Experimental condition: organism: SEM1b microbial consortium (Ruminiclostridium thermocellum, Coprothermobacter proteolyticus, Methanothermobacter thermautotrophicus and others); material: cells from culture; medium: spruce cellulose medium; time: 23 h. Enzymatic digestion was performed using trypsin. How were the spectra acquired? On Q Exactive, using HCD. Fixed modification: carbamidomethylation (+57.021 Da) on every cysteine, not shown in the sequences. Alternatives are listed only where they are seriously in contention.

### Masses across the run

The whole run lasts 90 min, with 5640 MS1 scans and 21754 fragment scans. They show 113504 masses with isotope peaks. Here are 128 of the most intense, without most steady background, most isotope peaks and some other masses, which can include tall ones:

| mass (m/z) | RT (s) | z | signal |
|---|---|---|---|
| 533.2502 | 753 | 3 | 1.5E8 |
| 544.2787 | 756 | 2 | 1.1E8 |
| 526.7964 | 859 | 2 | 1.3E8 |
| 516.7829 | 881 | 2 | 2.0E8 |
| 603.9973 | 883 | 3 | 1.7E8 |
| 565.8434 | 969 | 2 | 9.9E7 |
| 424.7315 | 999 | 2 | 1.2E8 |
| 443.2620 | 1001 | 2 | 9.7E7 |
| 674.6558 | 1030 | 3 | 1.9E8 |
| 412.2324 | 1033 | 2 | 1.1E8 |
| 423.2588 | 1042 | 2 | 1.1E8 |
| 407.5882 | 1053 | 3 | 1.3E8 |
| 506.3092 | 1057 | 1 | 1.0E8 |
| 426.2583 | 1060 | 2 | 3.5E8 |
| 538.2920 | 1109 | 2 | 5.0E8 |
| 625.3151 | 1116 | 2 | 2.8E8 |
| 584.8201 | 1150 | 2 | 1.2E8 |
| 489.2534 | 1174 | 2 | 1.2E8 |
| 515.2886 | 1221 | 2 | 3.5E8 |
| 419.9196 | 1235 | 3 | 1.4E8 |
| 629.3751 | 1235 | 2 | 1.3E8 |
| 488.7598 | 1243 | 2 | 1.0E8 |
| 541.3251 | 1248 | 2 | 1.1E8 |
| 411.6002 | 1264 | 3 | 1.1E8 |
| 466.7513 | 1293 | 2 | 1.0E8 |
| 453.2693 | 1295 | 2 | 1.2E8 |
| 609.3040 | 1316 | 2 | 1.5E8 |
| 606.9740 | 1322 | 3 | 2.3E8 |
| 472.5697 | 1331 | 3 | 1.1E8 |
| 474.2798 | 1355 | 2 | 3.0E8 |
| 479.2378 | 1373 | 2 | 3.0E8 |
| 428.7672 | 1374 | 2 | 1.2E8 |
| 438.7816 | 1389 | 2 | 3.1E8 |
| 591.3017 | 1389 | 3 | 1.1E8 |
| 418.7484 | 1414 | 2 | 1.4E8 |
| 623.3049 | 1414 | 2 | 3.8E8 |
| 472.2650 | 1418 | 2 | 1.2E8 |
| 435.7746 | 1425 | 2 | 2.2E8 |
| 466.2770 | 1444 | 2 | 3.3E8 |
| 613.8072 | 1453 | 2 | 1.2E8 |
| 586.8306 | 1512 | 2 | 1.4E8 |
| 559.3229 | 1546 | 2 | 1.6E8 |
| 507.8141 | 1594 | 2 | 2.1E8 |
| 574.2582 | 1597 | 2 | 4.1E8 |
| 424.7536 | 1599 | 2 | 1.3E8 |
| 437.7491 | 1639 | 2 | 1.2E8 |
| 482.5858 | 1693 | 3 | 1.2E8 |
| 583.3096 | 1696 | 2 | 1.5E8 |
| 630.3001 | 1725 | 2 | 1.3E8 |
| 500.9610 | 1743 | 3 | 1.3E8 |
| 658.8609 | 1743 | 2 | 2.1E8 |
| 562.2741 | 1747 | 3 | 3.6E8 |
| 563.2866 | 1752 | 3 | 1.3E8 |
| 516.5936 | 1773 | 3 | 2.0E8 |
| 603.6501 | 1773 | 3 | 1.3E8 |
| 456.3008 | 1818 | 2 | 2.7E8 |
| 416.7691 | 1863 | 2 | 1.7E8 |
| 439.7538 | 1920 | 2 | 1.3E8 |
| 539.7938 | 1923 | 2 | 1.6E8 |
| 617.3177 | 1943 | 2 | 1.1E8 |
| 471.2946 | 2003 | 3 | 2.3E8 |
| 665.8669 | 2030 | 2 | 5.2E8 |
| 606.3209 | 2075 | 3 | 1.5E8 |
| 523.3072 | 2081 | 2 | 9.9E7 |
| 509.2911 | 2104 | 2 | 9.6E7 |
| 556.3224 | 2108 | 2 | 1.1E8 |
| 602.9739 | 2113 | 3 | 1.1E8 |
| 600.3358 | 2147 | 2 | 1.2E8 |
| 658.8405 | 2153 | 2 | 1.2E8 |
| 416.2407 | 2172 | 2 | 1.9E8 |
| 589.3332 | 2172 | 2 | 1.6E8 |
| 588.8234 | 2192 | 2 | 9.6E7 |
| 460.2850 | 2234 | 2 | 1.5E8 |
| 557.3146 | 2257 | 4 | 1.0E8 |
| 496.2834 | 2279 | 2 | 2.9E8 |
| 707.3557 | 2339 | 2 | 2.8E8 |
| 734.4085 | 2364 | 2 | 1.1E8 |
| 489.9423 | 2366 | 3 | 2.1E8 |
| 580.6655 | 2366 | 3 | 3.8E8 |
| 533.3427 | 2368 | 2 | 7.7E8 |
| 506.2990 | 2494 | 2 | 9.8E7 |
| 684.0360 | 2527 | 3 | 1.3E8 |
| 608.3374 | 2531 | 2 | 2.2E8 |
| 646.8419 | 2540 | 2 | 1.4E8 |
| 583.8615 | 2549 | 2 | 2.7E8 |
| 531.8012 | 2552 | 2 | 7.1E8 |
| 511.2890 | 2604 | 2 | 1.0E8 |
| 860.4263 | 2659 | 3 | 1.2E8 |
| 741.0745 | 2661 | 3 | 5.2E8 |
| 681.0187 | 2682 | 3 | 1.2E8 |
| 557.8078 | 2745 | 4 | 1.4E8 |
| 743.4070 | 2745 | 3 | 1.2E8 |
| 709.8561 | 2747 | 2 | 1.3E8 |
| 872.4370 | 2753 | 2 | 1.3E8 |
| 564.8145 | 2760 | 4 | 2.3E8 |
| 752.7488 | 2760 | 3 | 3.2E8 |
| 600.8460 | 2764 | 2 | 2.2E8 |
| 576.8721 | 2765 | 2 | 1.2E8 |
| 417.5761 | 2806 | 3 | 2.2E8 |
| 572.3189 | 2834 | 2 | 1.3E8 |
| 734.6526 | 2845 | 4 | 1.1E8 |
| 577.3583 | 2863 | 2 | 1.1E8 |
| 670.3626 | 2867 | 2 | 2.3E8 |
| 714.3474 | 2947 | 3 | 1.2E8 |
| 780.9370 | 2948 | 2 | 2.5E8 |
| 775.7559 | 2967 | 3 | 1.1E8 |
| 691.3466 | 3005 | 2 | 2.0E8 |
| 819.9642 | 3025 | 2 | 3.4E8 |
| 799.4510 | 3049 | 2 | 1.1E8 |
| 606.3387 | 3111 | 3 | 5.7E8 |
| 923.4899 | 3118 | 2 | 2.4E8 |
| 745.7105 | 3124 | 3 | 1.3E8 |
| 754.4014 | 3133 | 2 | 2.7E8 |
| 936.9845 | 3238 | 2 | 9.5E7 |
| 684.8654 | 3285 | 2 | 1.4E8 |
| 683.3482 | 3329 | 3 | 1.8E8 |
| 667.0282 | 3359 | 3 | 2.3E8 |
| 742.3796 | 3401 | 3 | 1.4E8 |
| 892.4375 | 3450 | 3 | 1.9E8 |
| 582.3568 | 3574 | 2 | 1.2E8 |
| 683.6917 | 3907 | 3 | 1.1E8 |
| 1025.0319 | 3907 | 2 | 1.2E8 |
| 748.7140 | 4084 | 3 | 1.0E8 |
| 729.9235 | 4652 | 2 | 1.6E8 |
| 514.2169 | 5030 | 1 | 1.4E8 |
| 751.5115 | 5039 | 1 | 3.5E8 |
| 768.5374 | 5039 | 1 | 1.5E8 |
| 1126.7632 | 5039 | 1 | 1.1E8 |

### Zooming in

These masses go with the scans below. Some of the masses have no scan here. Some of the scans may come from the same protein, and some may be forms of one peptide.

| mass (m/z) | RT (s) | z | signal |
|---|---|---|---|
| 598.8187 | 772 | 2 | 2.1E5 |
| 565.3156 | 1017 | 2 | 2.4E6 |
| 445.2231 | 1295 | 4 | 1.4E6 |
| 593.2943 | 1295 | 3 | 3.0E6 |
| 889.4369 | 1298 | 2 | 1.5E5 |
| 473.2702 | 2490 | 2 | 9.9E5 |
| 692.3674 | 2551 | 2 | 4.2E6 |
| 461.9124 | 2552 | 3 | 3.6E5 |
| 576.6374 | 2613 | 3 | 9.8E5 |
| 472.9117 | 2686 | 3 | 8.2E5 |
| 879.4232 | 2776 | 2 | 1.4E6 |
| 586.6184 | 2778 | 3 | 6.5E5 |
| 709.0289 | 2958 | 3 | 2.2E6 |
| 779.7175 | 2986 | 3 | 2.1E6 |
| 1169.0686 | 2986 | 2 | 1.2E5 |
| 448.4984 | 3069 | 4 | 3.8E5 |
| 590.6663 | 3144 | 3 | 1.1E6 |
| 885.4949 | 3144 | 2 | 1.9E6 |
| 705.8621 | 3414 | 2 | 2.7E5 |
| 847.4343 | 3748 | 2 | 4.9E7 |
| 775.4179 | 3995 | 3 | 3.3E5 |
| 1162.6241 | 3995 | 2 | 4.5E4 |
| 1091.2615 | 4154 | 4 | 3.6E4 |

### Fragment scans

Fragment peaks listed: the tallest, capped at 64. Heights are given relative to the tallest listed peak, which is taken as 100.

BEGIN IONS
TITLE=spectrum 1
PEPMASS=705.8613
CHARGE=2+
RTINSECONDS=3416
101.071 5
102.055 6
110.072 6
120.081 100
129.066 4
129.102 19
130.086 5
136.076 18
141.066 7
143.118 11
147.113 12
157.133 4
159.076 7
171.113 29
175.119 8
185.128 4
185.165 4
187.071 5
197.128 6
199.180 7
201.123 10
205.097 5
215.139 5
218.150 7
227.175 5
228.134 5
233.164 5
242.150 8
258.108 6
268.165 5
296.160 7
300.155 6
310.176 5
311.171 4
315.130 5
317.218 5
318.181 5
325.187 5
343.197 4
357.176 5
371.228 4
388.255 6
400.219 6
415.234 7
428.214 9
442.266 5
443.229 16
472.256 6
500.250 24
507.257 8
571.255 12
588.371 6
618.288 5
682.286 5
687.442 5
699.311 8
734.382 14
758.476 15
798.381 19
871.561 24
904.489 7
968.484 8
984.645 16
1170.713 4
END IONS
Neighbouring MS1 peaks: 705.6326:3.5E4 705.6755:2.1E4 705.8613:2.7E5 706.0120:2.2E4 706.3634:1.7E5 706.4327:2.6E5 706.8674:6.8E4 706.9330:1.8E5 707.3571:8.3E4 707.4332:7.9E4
Best hit: (pyro)-QALFGIVQGGM(ox)YK - near certain
From: Queuine tRNA-ribosyltransferase (tgt, A3DE13, Acetivibrio thermocellus)
Marked peaks: 120.08 [F immonium] | 500.25 [b5+] | 798.38 [y7+] | 129.10 [y1-H2O+] | 136.08 [Y immonium] | 443.23 [b4+] | 734.38 [y7-CH4SO+] | 147.11 [y1+] | 571.26 [y5+] | 507.26 [y5-CH4SO+] | 699.31 [y6+] | 968.48 [y9+] | 415.23 [a4+] | 904.49 [y9-CH4SO+] | 296.16 [b3+] | 472.26 [a5+] | 268.17 [a3+] | 130.09 [y1-NH3+] | 101.07 [Q immonium] | 318.18 [internal LFG] | 682.29 [y6-NH3+] | 310.18 [y2+]

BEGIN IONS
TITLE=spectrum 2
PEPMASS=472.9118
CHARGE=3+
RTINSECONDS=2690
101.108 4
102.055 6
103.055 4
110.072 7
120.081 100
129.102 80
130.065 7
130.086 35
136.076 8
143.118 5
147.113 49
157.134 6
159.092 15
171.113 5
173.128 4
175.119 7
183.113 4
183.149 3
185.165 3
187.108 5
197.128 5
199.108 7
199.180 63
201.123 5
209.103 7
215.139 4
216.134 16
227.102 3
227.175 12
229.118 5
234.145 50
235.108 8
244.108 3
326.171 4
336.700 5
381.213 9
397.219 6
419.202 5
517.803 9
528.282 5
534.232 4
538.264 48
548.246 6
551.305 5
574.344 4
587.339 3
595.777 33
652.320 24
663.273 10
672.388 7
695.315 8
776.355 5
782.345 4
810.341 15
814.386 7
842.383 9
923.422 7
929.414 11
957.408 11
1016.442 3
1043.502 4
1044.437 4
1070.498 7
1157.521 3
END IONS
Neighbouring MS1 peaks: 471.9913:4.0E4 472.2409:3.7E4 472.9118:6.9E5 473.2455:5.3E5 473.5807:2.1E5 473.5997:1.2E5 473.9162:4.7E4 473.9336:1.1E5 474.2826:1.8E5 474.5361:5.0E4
Best hit: LLDFRDEFFSK - near certain
From: Queuine tRNA-ribosyltransferase (tgt, A3DE13, Acetivibrio thermocellus)
Marked peaks: 120.08 [F immonium] | 129.10 [y1-H2O+] | 199.18 [a2+] | 234.15 [y2+] | 147.11 [y1+] | 538.26 [y8++] | 130.09 [y1-NH3+] | 595.78 [y9++] | 652.32 [y10++] | 216.13 [y2-H2O+] | 227.18 [b2+] | 381.21 [y3+] | 235.11 [internal FS] | 102.06 [E immonium] | 548.25 [internal FRDE] | 229.12 [internal LD] | 528.28 [y4+] | 201.12 [internal LD-CO] | 419.20 [internal DFR] | 534.23 [internal DFRD] | 101.11 [K immonium]

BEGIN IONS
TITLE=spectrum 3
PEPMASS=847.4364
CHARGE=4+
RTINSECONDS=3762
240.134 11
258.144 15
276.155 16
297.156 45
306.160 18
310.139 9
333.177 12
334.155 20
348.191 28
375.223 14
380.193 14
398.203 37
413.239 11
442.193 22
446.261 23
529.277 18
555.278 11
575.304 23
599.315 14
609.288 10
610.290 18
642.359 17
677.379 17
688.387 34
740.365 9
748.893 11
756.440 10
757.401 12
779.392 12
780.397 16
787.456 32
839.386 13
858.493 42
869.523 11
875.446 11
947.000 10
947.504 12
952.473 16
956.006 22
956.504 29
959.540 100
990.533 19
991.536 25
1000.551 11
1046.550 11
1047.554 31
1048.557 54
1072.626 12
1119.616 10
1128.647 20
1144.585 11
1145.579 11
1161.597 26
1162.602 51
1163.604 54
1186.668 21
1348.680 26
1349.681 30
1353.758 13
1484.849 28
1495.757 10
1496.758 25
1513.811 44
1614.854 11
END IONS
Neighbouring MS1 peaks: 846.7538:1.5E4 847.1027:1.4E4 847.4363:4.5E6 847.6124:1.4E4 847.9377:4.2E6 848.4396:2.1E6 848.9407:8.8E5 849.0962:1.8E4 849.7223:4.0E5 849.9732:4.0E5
Best hit: no peptide assigned
Several fragments fit a peptide of similar m/z: TVFWNGPLGLFEDAK (2+, m/z 847.43): 333.18 [y3+] | 348.19 [b3+] | 609.29 [y5+] | 779.39 [y7+] | 1046.55 [y10+]

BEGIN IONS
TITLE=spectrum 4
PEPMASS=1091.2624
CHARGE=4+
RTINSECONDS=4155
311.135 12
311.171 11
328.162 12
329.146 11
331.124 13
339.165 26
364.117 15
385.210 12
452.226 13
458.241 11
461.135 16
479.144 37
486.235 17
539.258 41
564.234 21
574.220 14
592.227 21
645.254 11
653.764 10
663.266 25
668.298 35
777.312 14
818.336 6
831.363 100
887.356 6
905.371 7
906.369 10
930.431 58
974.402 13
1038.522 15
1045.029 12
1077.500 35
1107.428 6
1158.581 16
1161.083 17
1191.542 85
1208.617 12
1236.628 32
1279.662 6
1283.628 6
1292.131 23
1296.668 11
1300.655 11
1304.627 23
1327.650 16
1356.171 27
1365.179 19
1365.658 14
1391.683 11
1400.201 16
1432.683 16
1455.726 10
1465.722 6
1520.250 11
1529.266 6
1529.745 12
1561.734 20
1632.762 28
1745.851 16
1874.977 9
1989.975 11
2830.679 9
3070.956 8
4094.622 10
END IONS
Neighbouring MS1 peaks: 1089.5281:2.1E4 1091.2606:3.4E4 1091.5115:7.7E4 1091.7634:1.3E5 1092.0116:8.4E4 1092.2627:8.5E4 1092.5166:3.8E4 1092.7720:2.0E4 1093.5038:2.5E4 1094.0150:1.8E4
Best hit: TM(ox)DDIANGASDQAEQAQQGVEVVDKLAEQINFVYESYNR - near certain
From: Methyl-accepting chemotaxis sensory transducer (Cthe_3156, A3DK72, Acetivibrio thermocellus)
Marked peaks: 831.36 [y6+] | 1191.54 [y9+] | 930.43 [y7+] | 539.26 [y4+] | 479.14 [b4+] | 1077.50 [y8+] | 668.30 [y5+] | 1236.63 [y21++] | 1632.76 [y13+] | 1356.17 [y23-NH3++] | 663.27 [b6+] | 1304.63 [y10+] | 1292.13 [y22-NH3++] | 592.23 [b5+] | 564.23 [a5+] | 1561.73 [y12+] | 1158.58 [y19++] | 1400.20 [y24++] | 1745.85 [y14+] | 1432.68 [y11+] | 461.14 [b4-H2O+] | 364.12 [b3+] | 574.22 [b5-H2O+] | 777.31 [b7+] | 331.12 [internal SDQ] | 452.23 [y3+] | 328.16 [internal QAQ] | 311.14 [internal QAE-H2O] | 385.21 [internal GVEV] | 1520.25 [y26-NH3++] | 1300.66 [y22++] | 645.25 [b6-H2O+] | 329.15 [internal QAE] | 1391.68 [y24-NH3++] | 1455.73 [y25-NH3++] | 905.37 [b9+] | 887.36 [b9-H2O+] | 1107.43 [b11+]

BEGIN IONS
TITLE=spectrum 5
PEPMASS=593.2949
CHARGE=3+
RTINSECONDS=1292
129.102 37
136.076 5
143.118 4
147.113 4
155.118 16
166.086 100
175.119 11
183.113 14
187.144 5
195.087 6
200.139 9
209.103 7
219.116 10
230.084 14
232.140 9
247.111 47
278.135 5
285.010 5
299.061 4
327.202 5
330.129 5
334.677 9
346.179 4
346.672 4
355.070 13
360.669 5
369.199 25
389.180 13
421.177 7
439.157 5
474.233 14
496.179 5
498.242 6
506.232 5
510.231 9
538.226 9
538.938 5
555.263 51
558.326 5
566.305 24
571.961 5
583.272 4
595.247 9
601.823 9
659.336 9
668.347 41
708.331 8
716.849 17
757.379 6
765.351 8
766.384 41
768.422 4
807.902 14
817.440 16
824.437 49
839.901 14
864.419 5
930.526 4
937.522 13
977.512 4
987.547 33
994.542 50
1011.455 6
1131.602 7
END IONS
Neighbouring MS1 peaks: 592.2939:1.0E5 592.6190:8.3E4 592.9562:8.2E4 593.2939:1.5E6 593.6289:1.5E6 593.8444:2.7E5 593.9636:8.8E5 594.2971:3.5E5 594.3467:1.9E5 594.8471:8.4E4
Best hit: VM(ox)VDDAHGLGVIGEHGR - near certain
From: Putative 8-amino-7-oxononanoate synthase/2-amino-3-ketobutyrate coenzyme A ligase (Cst_c23550, L7VM73, Thermoclostridium stercorarium)
Marked peaks: 555.26 [y5+] | 994.54 [y10+] | 824.44 [y8+] | 247.11 [b2+] | 766.38 [y15++] | 668.35 [y6+] | 369.20 [y3+] | 566.31 [y11++] | 716.85 [y14++] | 839.90 [y16++] | 183.11 [b2-CH4SO+] | 807.90 [y16-CH4SO++] | 937.52 [y9+] | 175.12 [y1+] | 219.12 [a2+] | 334.68 [y6++] | 601.82 [y12++] | 659.34 [y13++] | 232.14 [y2+] | 708.33 [y14-NH3++] | 1131.60 [y11+] | 421.18 [b8++] | 209.10 [internal AH] | 757.38 [y15-H2O++] | 1011.46 [b10+] | 498.24 [y4+] | 195.09 [internal HG] | 571.96 [precursor-CH4SO+++] | 278.14 [y5++] | 439.16 [internal DDAH] | 327.20 [internal GLGV] | 506.23 [b10++] | 330.13 [internal VDD] | 583.27 [b6-CH4SO+] | 977.51 [y10-NH3+] | 346.18 [b3+]

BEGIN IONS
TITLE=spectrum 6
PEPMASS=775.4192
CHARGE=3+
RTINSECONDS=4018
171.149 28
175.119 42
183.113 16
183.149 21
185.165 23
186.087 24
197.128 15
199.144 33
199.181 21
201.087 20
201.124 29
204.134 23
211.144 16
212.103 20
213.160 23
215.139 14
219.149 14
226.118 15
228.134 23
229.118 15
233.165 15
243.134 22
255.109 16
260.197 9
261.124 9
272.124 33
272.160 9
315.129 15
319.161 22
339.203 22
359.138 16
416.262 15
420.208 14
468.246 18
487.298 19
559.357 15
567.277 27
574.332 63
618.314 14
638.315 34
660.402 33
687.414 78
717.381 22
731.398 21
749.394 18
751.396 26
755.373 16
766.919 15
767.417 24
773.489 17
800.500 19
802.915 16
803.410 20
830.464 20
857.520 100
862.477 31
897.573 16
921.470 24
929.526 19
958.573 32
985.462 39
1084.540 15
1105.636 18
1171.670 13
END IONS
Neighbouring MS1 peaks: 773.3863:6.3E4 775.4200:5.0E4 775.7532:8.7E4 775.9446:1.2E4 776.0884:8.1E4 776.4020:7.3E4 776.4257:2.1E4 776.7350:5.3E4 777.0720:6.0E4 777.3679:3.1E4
Best hit: EAALTFSTGFQSNLGIISALAGR - very likely
From: Putative 8-amino-7-oxononanoate synthase/2-amino-3-ketobutyrate coenzyme A ligase (Cst_c23550, L7VM73, Thermoclostridium stercorarium)
Marked peaks: 857.52 [y9+] | 687.41 [y7+] | 574.33 [y6+] | 175.12 [y1+] | 272.12 [b3+] | 201.09 [b2+] | 487.30 [y5+] | 800.50 [y8+] | 468.25 [b5-H2O+] | 416.26 [y4+] | 1171.67 [y12+] | 272.16 [internal ISA]

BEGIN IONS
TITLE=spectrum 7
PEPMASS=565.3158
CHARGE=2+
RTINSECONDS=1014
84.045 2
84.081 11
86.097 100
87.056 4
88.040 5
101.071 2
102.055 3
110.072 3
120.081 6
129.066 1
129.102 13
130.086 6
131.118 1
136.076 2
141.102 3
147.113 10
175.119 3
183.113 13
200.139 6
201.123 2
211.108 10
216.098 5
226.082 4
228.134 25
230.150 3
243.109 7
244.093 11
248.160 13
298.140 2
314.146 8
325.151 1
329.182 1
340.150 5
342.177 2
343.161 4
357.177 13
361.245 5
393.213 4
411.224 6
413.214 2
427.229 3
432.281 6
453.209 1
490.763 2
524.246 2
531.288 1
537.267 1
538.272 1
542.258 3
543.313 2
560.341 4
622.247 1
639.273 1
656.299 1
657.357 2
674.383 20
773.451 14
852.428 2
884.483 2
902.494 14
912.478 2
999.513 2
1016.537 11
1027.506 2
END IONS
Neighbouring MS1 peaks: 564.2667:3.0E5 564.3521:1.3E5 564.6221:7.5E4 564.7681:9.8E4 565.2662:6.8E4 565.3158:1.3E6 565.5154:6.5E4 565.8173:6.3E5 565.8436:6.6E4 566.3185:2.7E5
Best hit: INEVNQAITK - near certain
From: Methyl-accepting chemotaxis sensory transducer (Cthe_3156, A3DK72, Acetivibrio thermocellus)
Marked peaks: 86.10 [L/I immonium] | 228.13 [b2+] | 674.38 [y6+] | 902.49 [y8+] | 773.45 [y7+] | 129.10 [y1-H2O+] | 248.16 [y2+] | 357.18 [b3+] | 1016.54 [y9+] | 244.09 [internal NE] | 84.08 [K-NH3 immonium] | 147.11 [y1+] | 211.11 [b2-NH3+] | 314.15 [internal NQA] | 243.11 [internal NQ] | 200.14 [a2+] | 432.28 [y4+] | 130.09 [y1-NH3+] | 361.25 [y3+] | 340.15 [b3-NH3+] | 216.10 [internal NE-CO] | 87.06 [N immonium] | 226.08 [internal NE-H2O] | 560.34 [y5+] | 343.16 [internal NEV] | 230.15 [y2-H2O+] | 427.23 [internal NQAI] | 102.06 [E immonium] | 84.05 [E-H2O immonium] | 884.48 [y8-H2O+] | 543.31 [y5-NH3+] | 413.21 [internal VNQA] | 999.51 [y9-NH3+] | 101.07 [Q immonium] | 657.36 [y6-NH3+] | 342.18 [internal VNQ] | 325.15 [internal NEV-H2O] | 329.18 [a3+]

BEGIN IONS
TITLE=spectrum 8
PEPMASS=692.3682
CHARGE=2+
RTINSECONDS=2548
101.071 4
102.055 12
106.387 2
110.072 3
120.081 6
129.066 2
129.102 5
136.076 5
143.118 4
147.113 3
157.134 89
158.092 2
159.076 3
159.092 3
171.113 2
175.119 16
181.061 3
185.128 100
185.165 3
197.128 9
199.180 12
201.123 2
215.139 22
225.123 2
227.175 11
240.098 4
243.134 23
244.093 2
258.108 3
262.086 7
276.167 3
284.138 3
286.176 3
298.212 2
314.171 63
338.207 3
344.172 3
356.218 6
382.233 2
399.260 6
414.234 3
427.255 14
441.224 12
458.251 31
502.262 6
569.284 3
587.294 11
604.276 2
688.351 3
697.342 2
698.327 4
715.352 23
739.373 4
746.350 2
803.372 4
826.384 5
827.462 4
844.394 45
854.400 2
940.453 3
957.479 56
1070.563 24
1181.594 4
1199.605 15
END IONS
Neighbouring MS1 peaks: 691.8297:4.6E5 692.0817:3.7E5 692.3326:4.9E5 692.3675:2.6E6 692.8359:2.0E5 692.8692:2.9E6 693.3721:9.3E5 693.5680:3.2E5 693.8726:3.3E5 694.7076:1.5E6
Best hit: ALEIIEQEPWR - near certain
From: Putative 8-amino-7-oxononanoate synthase/2-amino-3-ketobutyrate coenzyme A ligase (Cst_c23550, L7VM73, Thermoclostridium stercorarium)
Marked peaks: 185.13 [b2+] | 157.13 [a2+] | 314.17 [b3+] | 957.48 [y7+] | 844.39 [y6+] | 458.25 [y3+] | 1070.56 [y8+] | 243.13 [internal LE] | 715.35 [y5+] | 215.14 [internal LE-CO] | 175.12 [y1+] | 1199.61 [y9+] | 427.26 [b4+] | 102.06 [E immonium] | 199.18 [internal II-CO] | 441.22 [y3-NH3+] | 587.29 [y4+] | 227.18 [internal II] | 356.22 [internal LEI] | 399.26 [a4+] | 826.38 [y6-H2O+] | 101.07 [Q immonium] | 240.10 [internal EQ-H2O] | 698.33 [y5-NH3+] | 1181.59 [y9-H2O+] | 284.14 [internal PW] | 286.18 [a3+] | 258.11 [internal EQ] | 159.09 [W immonium] | 338.21 [internal LEI-H2O] | 344.17 [y2-NH3+] | 940.45 [y7-NH3+] | 569.28 [y4-H2O+] | 225.12 [internal LE-H2O] | 158.09 [y1-NH3+] | 697.34 [y5-H2O+]

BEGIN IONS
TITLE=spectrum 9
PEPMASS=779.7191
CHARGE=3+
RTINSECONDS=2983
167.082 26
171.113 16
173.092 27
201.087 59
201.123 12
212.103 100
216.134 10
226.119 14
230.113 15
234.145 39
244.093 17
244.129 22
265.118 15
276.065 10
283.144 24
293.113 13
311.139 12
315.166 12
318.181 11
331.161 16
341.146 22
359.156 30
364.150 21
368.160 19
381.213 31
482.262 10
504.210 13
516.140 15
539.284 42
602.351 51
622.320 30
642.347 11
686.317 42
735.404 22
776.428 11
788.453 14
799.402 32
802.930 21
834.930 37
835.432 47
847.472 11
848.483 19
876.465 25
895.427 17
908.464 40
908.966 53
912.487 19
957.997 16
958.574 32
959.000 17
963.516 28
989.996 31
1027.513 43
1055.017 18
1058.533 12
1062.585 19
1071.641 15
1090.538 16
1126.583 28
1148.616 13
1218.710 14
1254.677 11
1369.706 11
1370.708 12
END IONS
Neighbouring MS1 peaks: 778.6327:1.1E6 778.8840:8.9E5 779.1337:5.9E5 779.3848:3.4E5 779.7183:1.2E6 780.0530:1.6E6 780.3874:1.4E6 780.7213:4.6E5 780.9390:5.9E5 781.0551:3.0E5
Best hit: GTAEYYGLEDKVDIIMGTFSK - very likely
From: Putative 8-amino-7-oxononanoate synthase/2-amino-3-ketobutyrate coenzyme A ligase (Cst_c23550, L7VM73, Thermoclostridium stercorarium)
Marked peaks: 212.10 [b3-H2O+] | 908.97 [y16++ isotope] | 539.28 [y5+] | 908.46 [y16++] | 234.15 [y2+] | 381.21 [y3+] | 990.00 [y17++] | 359.16 [b4+] | 341.15 [b4-H2O+] | 364.15 [internal AEY] | 331.16 [a4+] | 230.11 [b3+] | 504.21 [b5-H2O+] | 216.13 [y2-H2O+] | 482.26 [y4+]

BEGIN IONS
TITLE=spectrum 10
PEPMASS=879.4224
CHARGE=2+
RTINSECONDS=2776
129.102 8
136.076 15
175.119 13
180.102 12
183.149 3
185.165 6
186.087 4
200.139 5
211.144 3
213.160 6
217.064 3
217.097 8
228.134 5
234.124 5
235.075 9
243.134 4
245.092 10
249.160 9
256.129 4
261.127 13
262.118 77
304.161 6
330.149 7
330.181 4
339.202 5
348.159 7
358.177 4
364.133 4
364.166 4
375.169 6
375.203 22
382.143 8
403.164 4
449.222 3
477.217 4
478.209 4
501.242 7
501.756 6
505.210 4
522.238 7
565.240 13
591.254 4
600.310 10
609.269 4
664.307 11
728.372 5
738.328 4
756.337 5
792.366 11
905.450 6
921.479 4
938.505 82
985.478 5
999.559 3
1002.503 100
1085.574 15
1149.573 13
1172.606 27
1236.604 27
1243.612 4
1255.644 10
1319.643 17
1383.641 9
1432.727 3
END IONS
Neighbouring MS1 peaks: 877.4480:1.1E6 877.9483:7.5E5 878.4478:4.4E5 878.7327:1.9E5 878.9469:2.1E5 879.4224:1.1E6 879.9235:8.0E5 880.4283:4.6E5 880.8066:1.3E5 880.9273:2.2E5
Best hit: FNIM(ox)SFPLQVNM(ox)ER - near certain
From: Lipoprotein (Cthe_1098, A3DEF1, Acetivibrio thermocellus)
Marked peaks: 1002.50 [y8+] | 938.51 [y8-CH4SO+] | 262.12 [b2+] | 1236.60 [y10+] | 1172.61 [y10-CH4SO+] | 375.20 [b3+] | 1319.64 [y11-CH4SO+] | 1085.57 [y9-CH4SO+] | 175.12 [y1+] | 261.13 [internal IM(ox)] | 1149.57 [y9+] | 565.24 [y4+] | 664.31 [y5+] | 792.37 [y6+] | 245.09 [b2-NH3+] | 600.31 [y5-CH4SO+] | 1383.64 [y11+] | 235.08 [internal M(ox)S] | 382.14 [internal M(ox)SF] | 522.24 [b4+] | 348.16 [internal IM(ox)S] | 330.15 [internal IM(ox)S-H2O] | 501.24 [y4-CH4SO+] | 375.17 [internal NIM(ox)] | 304.16 [y2+] | 905.45 [y7+] | 501.76 [y8++] | 228.13 [internal NI] | 234.12 [a2+] | 728.37 [y6-CH4SO+] | 200.14 [internal NI-CO] | 756.34 [b6+] | 985.48 [y8-NH3+] | 339.20 [internal PLQ] | 591.25 [b5-H2O+] | 738.33 [b6-H2O+] | 358.18 [b3-NH3+] | 505.21 [b4-NH3+] | 609.27 [b5+] | 364.13 [internal M(ox)SF-H2O] | 183.15 [internal PL-CO] | 1432.73 [y12-CH4SO+] | 211.14 [internal PL] | 217.06 [internal M(ox)S-H2O]

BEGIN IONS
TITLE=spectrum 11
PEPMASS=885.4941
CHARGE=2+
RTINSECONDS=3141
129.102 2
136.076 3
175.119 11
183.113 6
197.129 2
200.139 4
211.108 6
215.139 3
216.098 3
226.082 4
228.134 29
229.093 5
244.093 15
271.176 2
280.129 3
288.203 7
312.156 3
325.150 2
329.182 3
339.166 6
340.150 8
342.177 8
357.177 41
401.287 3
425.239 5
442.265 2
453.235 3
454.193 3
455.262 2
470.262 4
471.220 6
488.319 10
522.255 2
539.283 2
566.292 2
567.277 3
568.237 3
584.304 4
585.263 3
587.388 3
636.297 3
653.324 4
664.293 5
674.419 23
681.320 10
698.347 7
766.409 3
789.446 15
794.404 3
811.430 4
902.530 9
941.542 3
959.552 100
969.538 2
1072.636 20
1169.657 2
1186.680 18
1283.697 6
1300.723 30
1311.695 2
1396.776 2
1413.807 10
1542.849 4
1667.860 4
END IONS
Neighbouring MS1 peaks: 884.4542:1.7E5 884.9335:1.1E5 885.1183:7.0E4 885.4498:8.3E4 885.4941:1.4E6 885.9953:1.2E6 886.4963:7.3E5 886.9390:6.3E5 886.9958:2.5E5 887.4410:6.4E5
Best hit: INELNNIGLDSVSILR - near certain
From: Methyl-accepting chemotaxis sensory transducer (Cthe_3156, A3DK72, Acetivibrio thermocellus)
Marked peaks: 959.55 [y9+] | 357.18 [b3+] | 1300.72 [y12+] | 228.13 [b2+] | 674.42 [y6+] | 1072.64 [y10+] | 1186.68 [y11+] | 789.45 [y7+] | 244.09 [internal NE] | 175.12 [y1+] | 488.32 [y4+] | 1413.81 [y13+] | 681.32 [b6-NH3+] | 902.53 [y8+] | 342.18 [internal LNN] | 340.15 [b3-NH3+] | 288.20 [y2+] | 698.35 [b6+] | 211.11 [b2-NH3+] | 1283.70 [y12-NH3+] | 339.17 [b3-H2O+] | 471.22 [internal NELN] | 229.09 [internal NN] | 1542.85 [y14+] | 584.30 [b5+] | 470.26 [b4+] | 811.43 [b7+] | 200.14 [a2+] | 226.08 [internal NE-H2O] | 329.18 [a3+] | 587.39 [y5+] | 794.40 [b7-NH3+] | 567.28 [b5-NH3+] | 453.24 [b4-NH3+] | 401.29 [y3+] | 941.54 [y9-H2O+] | 216.10 [internal NE-CO] | 455.26 [internal LNNI] | 1169.66 [y11-NH3+] | 1396.78 [y13-NH3+] | 566.29 [b5-H2O+] | 442.27 [a4+] | 271.18 [y2-NH3+]

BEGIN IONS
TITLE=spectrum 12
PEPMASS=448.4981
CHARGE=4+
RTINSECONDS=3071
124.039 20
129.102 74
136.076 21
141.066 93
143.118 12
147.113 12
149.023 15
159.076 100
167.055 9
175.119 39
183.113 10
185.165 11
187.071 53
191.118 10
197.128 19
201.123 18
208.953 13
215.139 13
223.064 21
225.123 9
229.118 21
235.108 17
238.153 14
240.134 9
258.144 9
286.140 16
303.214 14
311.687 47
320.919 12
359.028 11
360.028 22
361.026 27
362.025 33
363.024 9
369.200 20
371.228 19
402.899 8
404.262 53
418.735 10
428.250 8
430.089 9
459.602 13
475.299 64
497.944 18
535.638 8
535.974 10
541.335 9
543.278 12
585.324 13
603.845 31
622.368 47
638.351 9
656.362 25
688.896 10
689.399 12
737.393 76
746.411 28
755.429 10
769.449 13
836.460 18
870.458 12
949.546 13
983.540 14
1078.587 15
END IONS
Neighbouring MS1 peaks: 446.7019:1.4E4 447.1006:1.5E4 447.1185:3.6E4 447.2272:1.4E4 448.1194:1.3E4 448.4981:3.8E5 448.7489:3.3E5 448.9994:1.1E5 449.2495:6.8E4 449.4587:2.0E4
Best hit: not identified

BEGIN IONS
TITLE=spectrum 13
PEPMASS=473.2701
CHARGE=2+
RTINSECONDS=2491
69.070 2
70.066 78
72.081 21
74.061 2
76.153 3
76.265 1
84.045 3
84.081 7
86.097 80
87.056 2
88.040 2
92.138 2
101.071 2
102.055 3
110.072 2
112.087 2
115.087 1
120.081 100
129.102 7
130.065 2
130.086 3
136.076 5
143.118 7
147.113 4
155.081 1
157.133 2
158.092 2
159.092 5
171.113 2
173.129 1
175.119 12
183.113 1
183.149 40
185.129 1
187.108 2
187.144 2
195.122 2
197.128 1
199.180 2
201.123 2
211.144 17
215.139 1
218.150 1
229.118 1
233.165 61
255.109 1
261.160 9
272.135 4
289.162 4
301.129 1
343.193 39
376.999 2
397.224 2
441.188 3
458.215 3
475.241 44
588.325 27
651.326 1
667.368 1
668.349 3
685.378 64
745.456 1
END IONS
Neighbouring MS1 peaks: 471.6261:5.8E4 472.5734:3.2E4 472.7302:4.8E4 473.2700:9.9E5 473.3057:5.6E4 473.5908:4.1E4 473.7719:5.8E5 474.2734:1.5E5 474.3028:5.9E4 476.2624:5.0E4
Best hit: FLPLWNR - very likely
From: Methyl-accepting chemotaxis sensory transducer with Cache sensor (Cthe_3030, A3DJU7, Acetivibrio thermocellus)
Marked peaks: 120.08 [F immonium] | 86.10 [L/I immonium] | 70.07 [P immonium] | 685.38 [y5+] | 233.17 [a2+] | 475.24 [y3+] | 183.15 [internal LP-CO] | 343.19 [y5++] | 588.33 [y4+] | 211.14 [internal LP] | 175.12 [y1+] | 261.16 [b2+] | 159.09 [W immonium] | 289.16 [y2+] | 272.14 [y2-NH3+] | 458.22 [y3-NH3+] | 668.35 [y5-NH3+] | 112.09 [R-NH3 immonium] | 397.22 [internal PLW] | 158.09 [y1-NH3+] | 87.06 [N immonium] | 301.13 [internal WN]

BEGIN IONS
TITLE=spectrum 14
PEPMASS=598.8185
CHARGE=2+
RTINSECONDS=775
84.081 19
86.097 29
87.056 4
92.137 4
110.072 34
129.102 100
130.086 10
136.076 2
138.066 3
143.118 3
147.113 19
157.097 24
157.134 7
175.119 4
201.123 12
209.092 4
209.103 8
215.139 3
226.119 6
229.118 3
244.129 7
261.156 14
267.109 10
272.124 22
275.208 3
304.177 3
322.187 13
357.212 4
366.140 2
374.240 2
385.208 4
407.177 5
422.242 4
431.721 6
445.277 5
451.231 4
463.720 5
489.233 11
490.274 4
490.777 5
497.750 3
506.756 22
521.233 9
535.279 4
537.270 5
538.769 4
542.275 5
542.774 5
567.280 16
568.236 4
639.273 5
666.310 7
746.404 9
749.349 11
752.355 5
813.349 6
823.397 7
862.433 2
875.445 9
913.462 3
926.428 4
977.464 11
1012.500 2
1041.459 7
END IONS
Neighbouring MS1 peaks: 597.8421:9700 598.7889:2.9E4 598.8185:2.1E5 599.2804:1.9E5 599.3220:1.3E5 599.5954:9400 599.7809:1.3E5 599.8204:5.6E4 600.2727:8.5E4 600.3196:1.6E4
Best hit: IAHETAEALNK - near certain
From: Methyl-accepting chemotaxis sensory transducer with Cache sensor (Cthe_3030, A3DJU7, Acetivibrio thermocellus)
Marked peaks: 129.10 [y1-H2O+] | 110.07 [H immonium] | 86.10 [L/I immonium] | 506.76 [y9++] | 272.12 [internal AEA] | 84.08 [K-NH3 immonium] | 147.11 [y1+] | 261.16 [y2+] | 322.19 [b3+] | 130.09 [y1-NH3+] | 875.45 [y8+] | 746.40 [y7+] | 157.13 [a2+] | 244.13 [y2-NH3+] | 823.40 [b8+] | 542.77 [y10++ isotope] | 752.36 [b7+] | 542.28 [y10++] | 445.28 [y4+] | 451.23 [b4+] | 87.06 [N immonium] | 385.21 [internal AEAL] | 357.21 [y3-NH3+] | 497.75 [y9-H2O++] | 304.18 [b3-H2O+] | 374.24 [y3+] | 1012.50 [y9+]

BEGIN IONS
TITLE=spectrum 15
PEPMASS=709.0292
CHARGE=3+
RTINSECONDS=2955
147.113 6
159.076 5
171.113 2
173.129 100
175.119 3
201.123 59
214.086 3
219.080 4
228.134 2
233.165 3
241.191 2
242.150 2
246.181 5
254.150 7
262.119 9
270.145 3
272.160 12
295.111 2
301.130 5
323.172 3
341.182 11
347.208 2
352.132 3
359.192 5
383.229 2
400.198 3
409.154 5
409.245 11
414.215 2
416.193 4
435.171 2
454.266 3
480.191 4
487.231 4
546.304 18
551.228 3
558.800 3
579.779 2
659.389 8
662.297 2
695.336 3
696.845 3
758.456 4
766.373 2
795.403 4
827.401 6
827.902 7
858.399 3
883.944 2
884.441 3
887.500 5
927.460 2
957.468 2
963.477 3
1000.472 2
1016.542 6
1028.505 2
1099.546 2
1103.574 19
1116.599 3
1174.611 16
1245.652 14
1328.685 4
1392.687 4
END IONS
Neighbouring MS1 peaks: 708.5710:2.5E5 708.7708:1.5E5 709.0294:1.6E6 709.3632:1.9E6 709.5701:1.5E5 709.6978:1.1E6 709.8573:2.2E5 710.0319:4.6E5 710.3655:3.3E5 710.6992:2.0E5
Best hit: SLASLGGFM(ox)AASEEVIHYVK - near certain
From: Putative 8-amino-7-oxononanoate synthase/2-amino-3-ketobutyrate coenzyme A ligase (Cst_c23550, L7VM73, Thermoclostridium stercorarium)
Marked peaks: 173.13 [a2+] | 201.12 [b2+] | 1103.57 [y9+] | 546.30 [y4+] | 1174.61 [y10+] | 1245.65 [y11+] | 272.16 [b3+] | 341.18 [b4-H2O+] | 409.25 [y3+] | 262.12 [internal GGF] | 659.39 [y5+] | 827.90 [y15++ isotope] | 254.15 [b3-H2O+] | 147.11 [y1+] | 827.40 [y15++] | 1016.54 [y8+] | 301.13 [internal HY] | 887.50 [y7+] | 359.19 [b4+] | 246.18 [y2+] | 159.08 [internal AS] | 409.15 [internal GGFM(ox)] | 795.40 [y15-CH4SO++] | 1392.69 [y12+] | 758.46 [y6+] | 219.08 [internal M(ox)A] | 1328.69 [y12-CH4SO+] | 696.85 [y12++] | 400.20 [internal HYV] | 352.13 [internal GFM(ox)] | 454.27 [b5-H2O+] | 884.44 [y16++ isotope] | 927.46 [y17++] | 171.11 [internal LG] | 414.22 [internal IHY] | 295.11 [internal FM(ox)] | 883.94 [y16++] | 228.13 [internal LGG]

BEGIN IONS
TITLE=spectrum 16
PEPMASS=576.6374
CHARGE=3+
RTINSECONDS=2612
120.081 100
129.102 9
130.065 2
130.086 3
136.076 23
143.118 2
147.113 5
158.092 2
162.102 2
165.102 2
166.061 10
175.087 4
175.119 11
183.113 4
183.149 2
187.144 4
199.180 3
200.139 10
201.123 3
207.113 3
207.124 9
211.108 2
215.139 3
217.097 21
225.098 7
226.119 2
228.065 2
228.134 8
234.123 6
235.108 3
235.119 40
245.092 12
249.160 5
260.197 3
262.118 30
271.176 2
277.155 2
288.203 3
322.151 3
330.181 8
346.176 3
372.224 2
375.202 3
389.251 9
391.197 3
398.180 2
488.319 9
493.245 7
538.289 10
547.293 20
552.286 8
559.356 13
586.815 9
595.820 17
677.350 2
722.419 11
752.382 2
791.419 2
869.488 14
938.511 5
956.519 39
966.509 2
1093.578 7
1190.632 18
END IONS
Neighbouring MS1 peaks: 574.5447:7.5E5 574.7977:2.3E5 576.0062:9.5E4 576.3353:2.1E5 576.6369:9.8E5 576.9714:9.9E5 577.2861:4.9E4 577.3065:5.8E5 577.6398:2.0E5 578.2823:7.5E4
Best hit: FNLYPHSFYAVTLR - near certain
From: Glycosyltransferase RgtA/B/C/D-like domain-containing protein (Cthe_1207, A3DER0, Acetivibrio thermocellus)
Marked peaks: 120.08 [F immonium] | 235.12 [internal PH] | 956.52 [y8+] | 262.12 [b2+] | 136.08 [Y immonium] | 217.10 [internal SF-H2O] | 547.29 [y9++] | 1190.63 [y10+] | 595.82 [y10++] | 869.49 [y7+] | 559.36 [y5+] | 245.09 [b2-NH3+] | 722.42 [y6+] | 175.12 [y1+] | 200.14 [internal NL-CO] | 538.29 [y9-H2O++] | 389.25 [y3+] | 586.82 [y10-H2O++] | 207.12 [internal PH-CO] | 488.32 [y4+] | 228.13 [internal NL] | 1093.58 [y9+] | 225.10 [internal HS] | 234.12 [a2+] | 249.16 [internal LY-CO] | 938.51 [y8-H2O+] | 187.14 [internal TL-CO] | 183.11 [internal VT-H2O] | 322.15 [internal PHS] | 375.20 [b3+] | 201.12 [internal VT] | 207.11 [internal SF-CO] | 391.20 [internal NLY] | 215.14 [internal TL] | 235.11 [internal SF] | 288.20 [y2+] | 677.35 [y11++] | 398.18 [internal YPH] | 372.22 [y3-NH3+] | 271.18 [y2-NH3+] | 277.16 [internal LY] | 158.09 [y1-NH3+]

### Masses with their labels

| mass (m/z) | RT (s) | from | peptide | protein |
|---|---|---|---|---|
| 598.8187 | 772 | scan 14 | IAHETAEALNK | Methyl-accepting chemotaxis sensory transducer with Cache sensor (A3DJU7) |
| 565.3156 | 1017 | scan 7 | INEVNQAITK | Methyl-accepting chemotaxis sensory transducer (A3DK72) |
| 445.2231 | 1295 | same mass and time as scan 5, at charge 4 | VM(ox)VDDAHGLGVIGEHGR | Putative 8-amino-7-oxononanoate synthase/2-amino-3-ketobutyrate coenzyme A ligase (L7VM73) |
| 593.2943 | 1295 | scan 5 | VM(ox)VDDAHGLGVIGEHGR | Putative 8-amino-7-oxononanoate synthase/2-amino-3-ketobutyrate coenzyme A ligase (L7VM73) |
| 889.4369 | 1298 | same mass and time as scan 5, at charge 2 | VM(ox)VDDAHGLGVIGEHGR | Putative 8-amino-7-oxononanoate synthase/2-amino-3-ketobutyrate coenzyme A ligase (L7VM73) |
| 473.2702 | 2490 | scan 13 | FLPLWNR | Methyl-accepting chemotaxis sensory transducer with Cache sensor (A3DJU7) |
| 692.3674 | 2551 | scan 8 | ALEIIEQEPWR | Putative 8-amino-7-oxononanoate synthase/2-amino-3-ketobutyrate coenzyme A ligase (L7VM73) |
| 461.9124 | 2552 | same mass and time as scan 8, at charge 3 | ALEIIEQEPWR | Putative 8-amino-7-oxononanoate synthase/2-amino-3-ketobutyrate coenzyme A ligase (L7VM73) |
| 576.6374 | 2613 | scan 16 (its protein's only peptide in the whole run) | FNLYPHSFYAVTLR | Glycosyltransferase RgtA/B/C/D-like domain-containing protein (A3DER0) (rests on one peptide) |
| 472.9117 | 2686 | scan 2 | LLDFRDEFFSK | tgt |
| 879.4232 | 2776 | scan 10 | FNIM(ox)SFPLQVNM(ox)ER | Lipoprotein (A3DEF1) |
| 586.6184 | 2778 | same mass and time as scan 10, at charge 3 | FNIM(ox)SFPLQVNM(ox)ER | Lipoprotein (A3DEF1) |
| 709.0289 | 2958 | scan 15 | SLASLGGFM(ox)AASEEVIHYVK | Putative 8-amino-7-oxononanoate synthase/2-amino-3-ketobutyrate coenzyme A ligase (L7VM73) |
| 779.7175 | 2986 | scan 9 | GTAEYYGLEDKVDIIMGTFSK | Putative 8-amino-7-oxononanoate synthase/2-amino-3-ketobutyrate coenzyme A ligase (L7VM73) |
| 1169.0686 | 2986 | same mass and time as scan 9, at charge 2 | GTAEYYGLEDKVDIIMGTFSK | Putative 8-amino-7-oxononanoate synthase/2-amino-3-ketobutyrate coenzyme A ligase (L7VM73) |
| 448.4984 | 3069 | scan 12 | unknown | - |
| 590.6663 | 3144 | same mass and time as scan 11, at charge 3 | INELNNIGLDSVSILR | Methyl-accepting chemotaxis sensory transducer (A3DK72) |
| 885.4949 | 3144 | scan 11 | INELNNIGLDSVSILR | Methyl-accepting chemotaxis sensory transducer (A3DK72) |
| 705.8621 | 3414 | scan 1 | (pyro)-QALFGIVQGGM(ox)YK | tgt |
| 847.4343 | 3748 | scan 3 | unknown | - |
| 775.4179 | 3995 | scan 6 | EAALTFSTGFQSNLGIISALAGR | Putative 8-amino-7-oxononanoate synthase/2-amino-3-ketobutyrate coenzyme A ligase (L7VM73) |
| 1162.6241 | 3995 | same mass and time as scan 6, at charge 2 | EAALTFSTGFQSNLGIISALAGR | Putative 8-amino-7-oxononanoate synthase/2-amino-3-ketobutyrate coenzyme A ligase (L7VM73) |
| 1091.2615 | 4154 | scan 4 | TM(ox)DDIANGASDQAEQAQQGVEVVDKLAEQINFVYESYNR | Methyl-accepting chemotaxis sensory transducer (A3DK72) |

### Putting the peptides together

- Scans 1 and 2: 2 peptides of Queuine tRNA-ribosyltransferase (tgt, A3DE13, Acetivibrio thermocellus). These scans cover residues 184-196 and 358-368 of its 374 residues.
- Scans 4, 7 and 11: 3 peptides of Methyl-accepting chemotaxis sensory transducer (Cthe_3156, A3DK72, Acetivibrio thermocellus). These scans cover residues 143-181, 189-204 and 340-349 of its 416 residues.
- Scans 5, 6, 8, 9 and 15: 5 peptides of Putative 8-amino-7-oxononanoate synthase/2-amino-3-ketobutyrate coenzyme A ligase (Cst_c23550, L7VM73, Thermoclostridium stercorarium). These scans cover residues 102-124, 204-261 and 284-294 of its 401 residues.
- Scans 13 and 14: 2 peptides of Methyl-accepting chemotaxis sensory transducer with Cache sensor (Cthe_3030, A3DJU7, Acetivibrio thermocellus). These scans cover residues 134-140 and 686-696 of its 832 residues.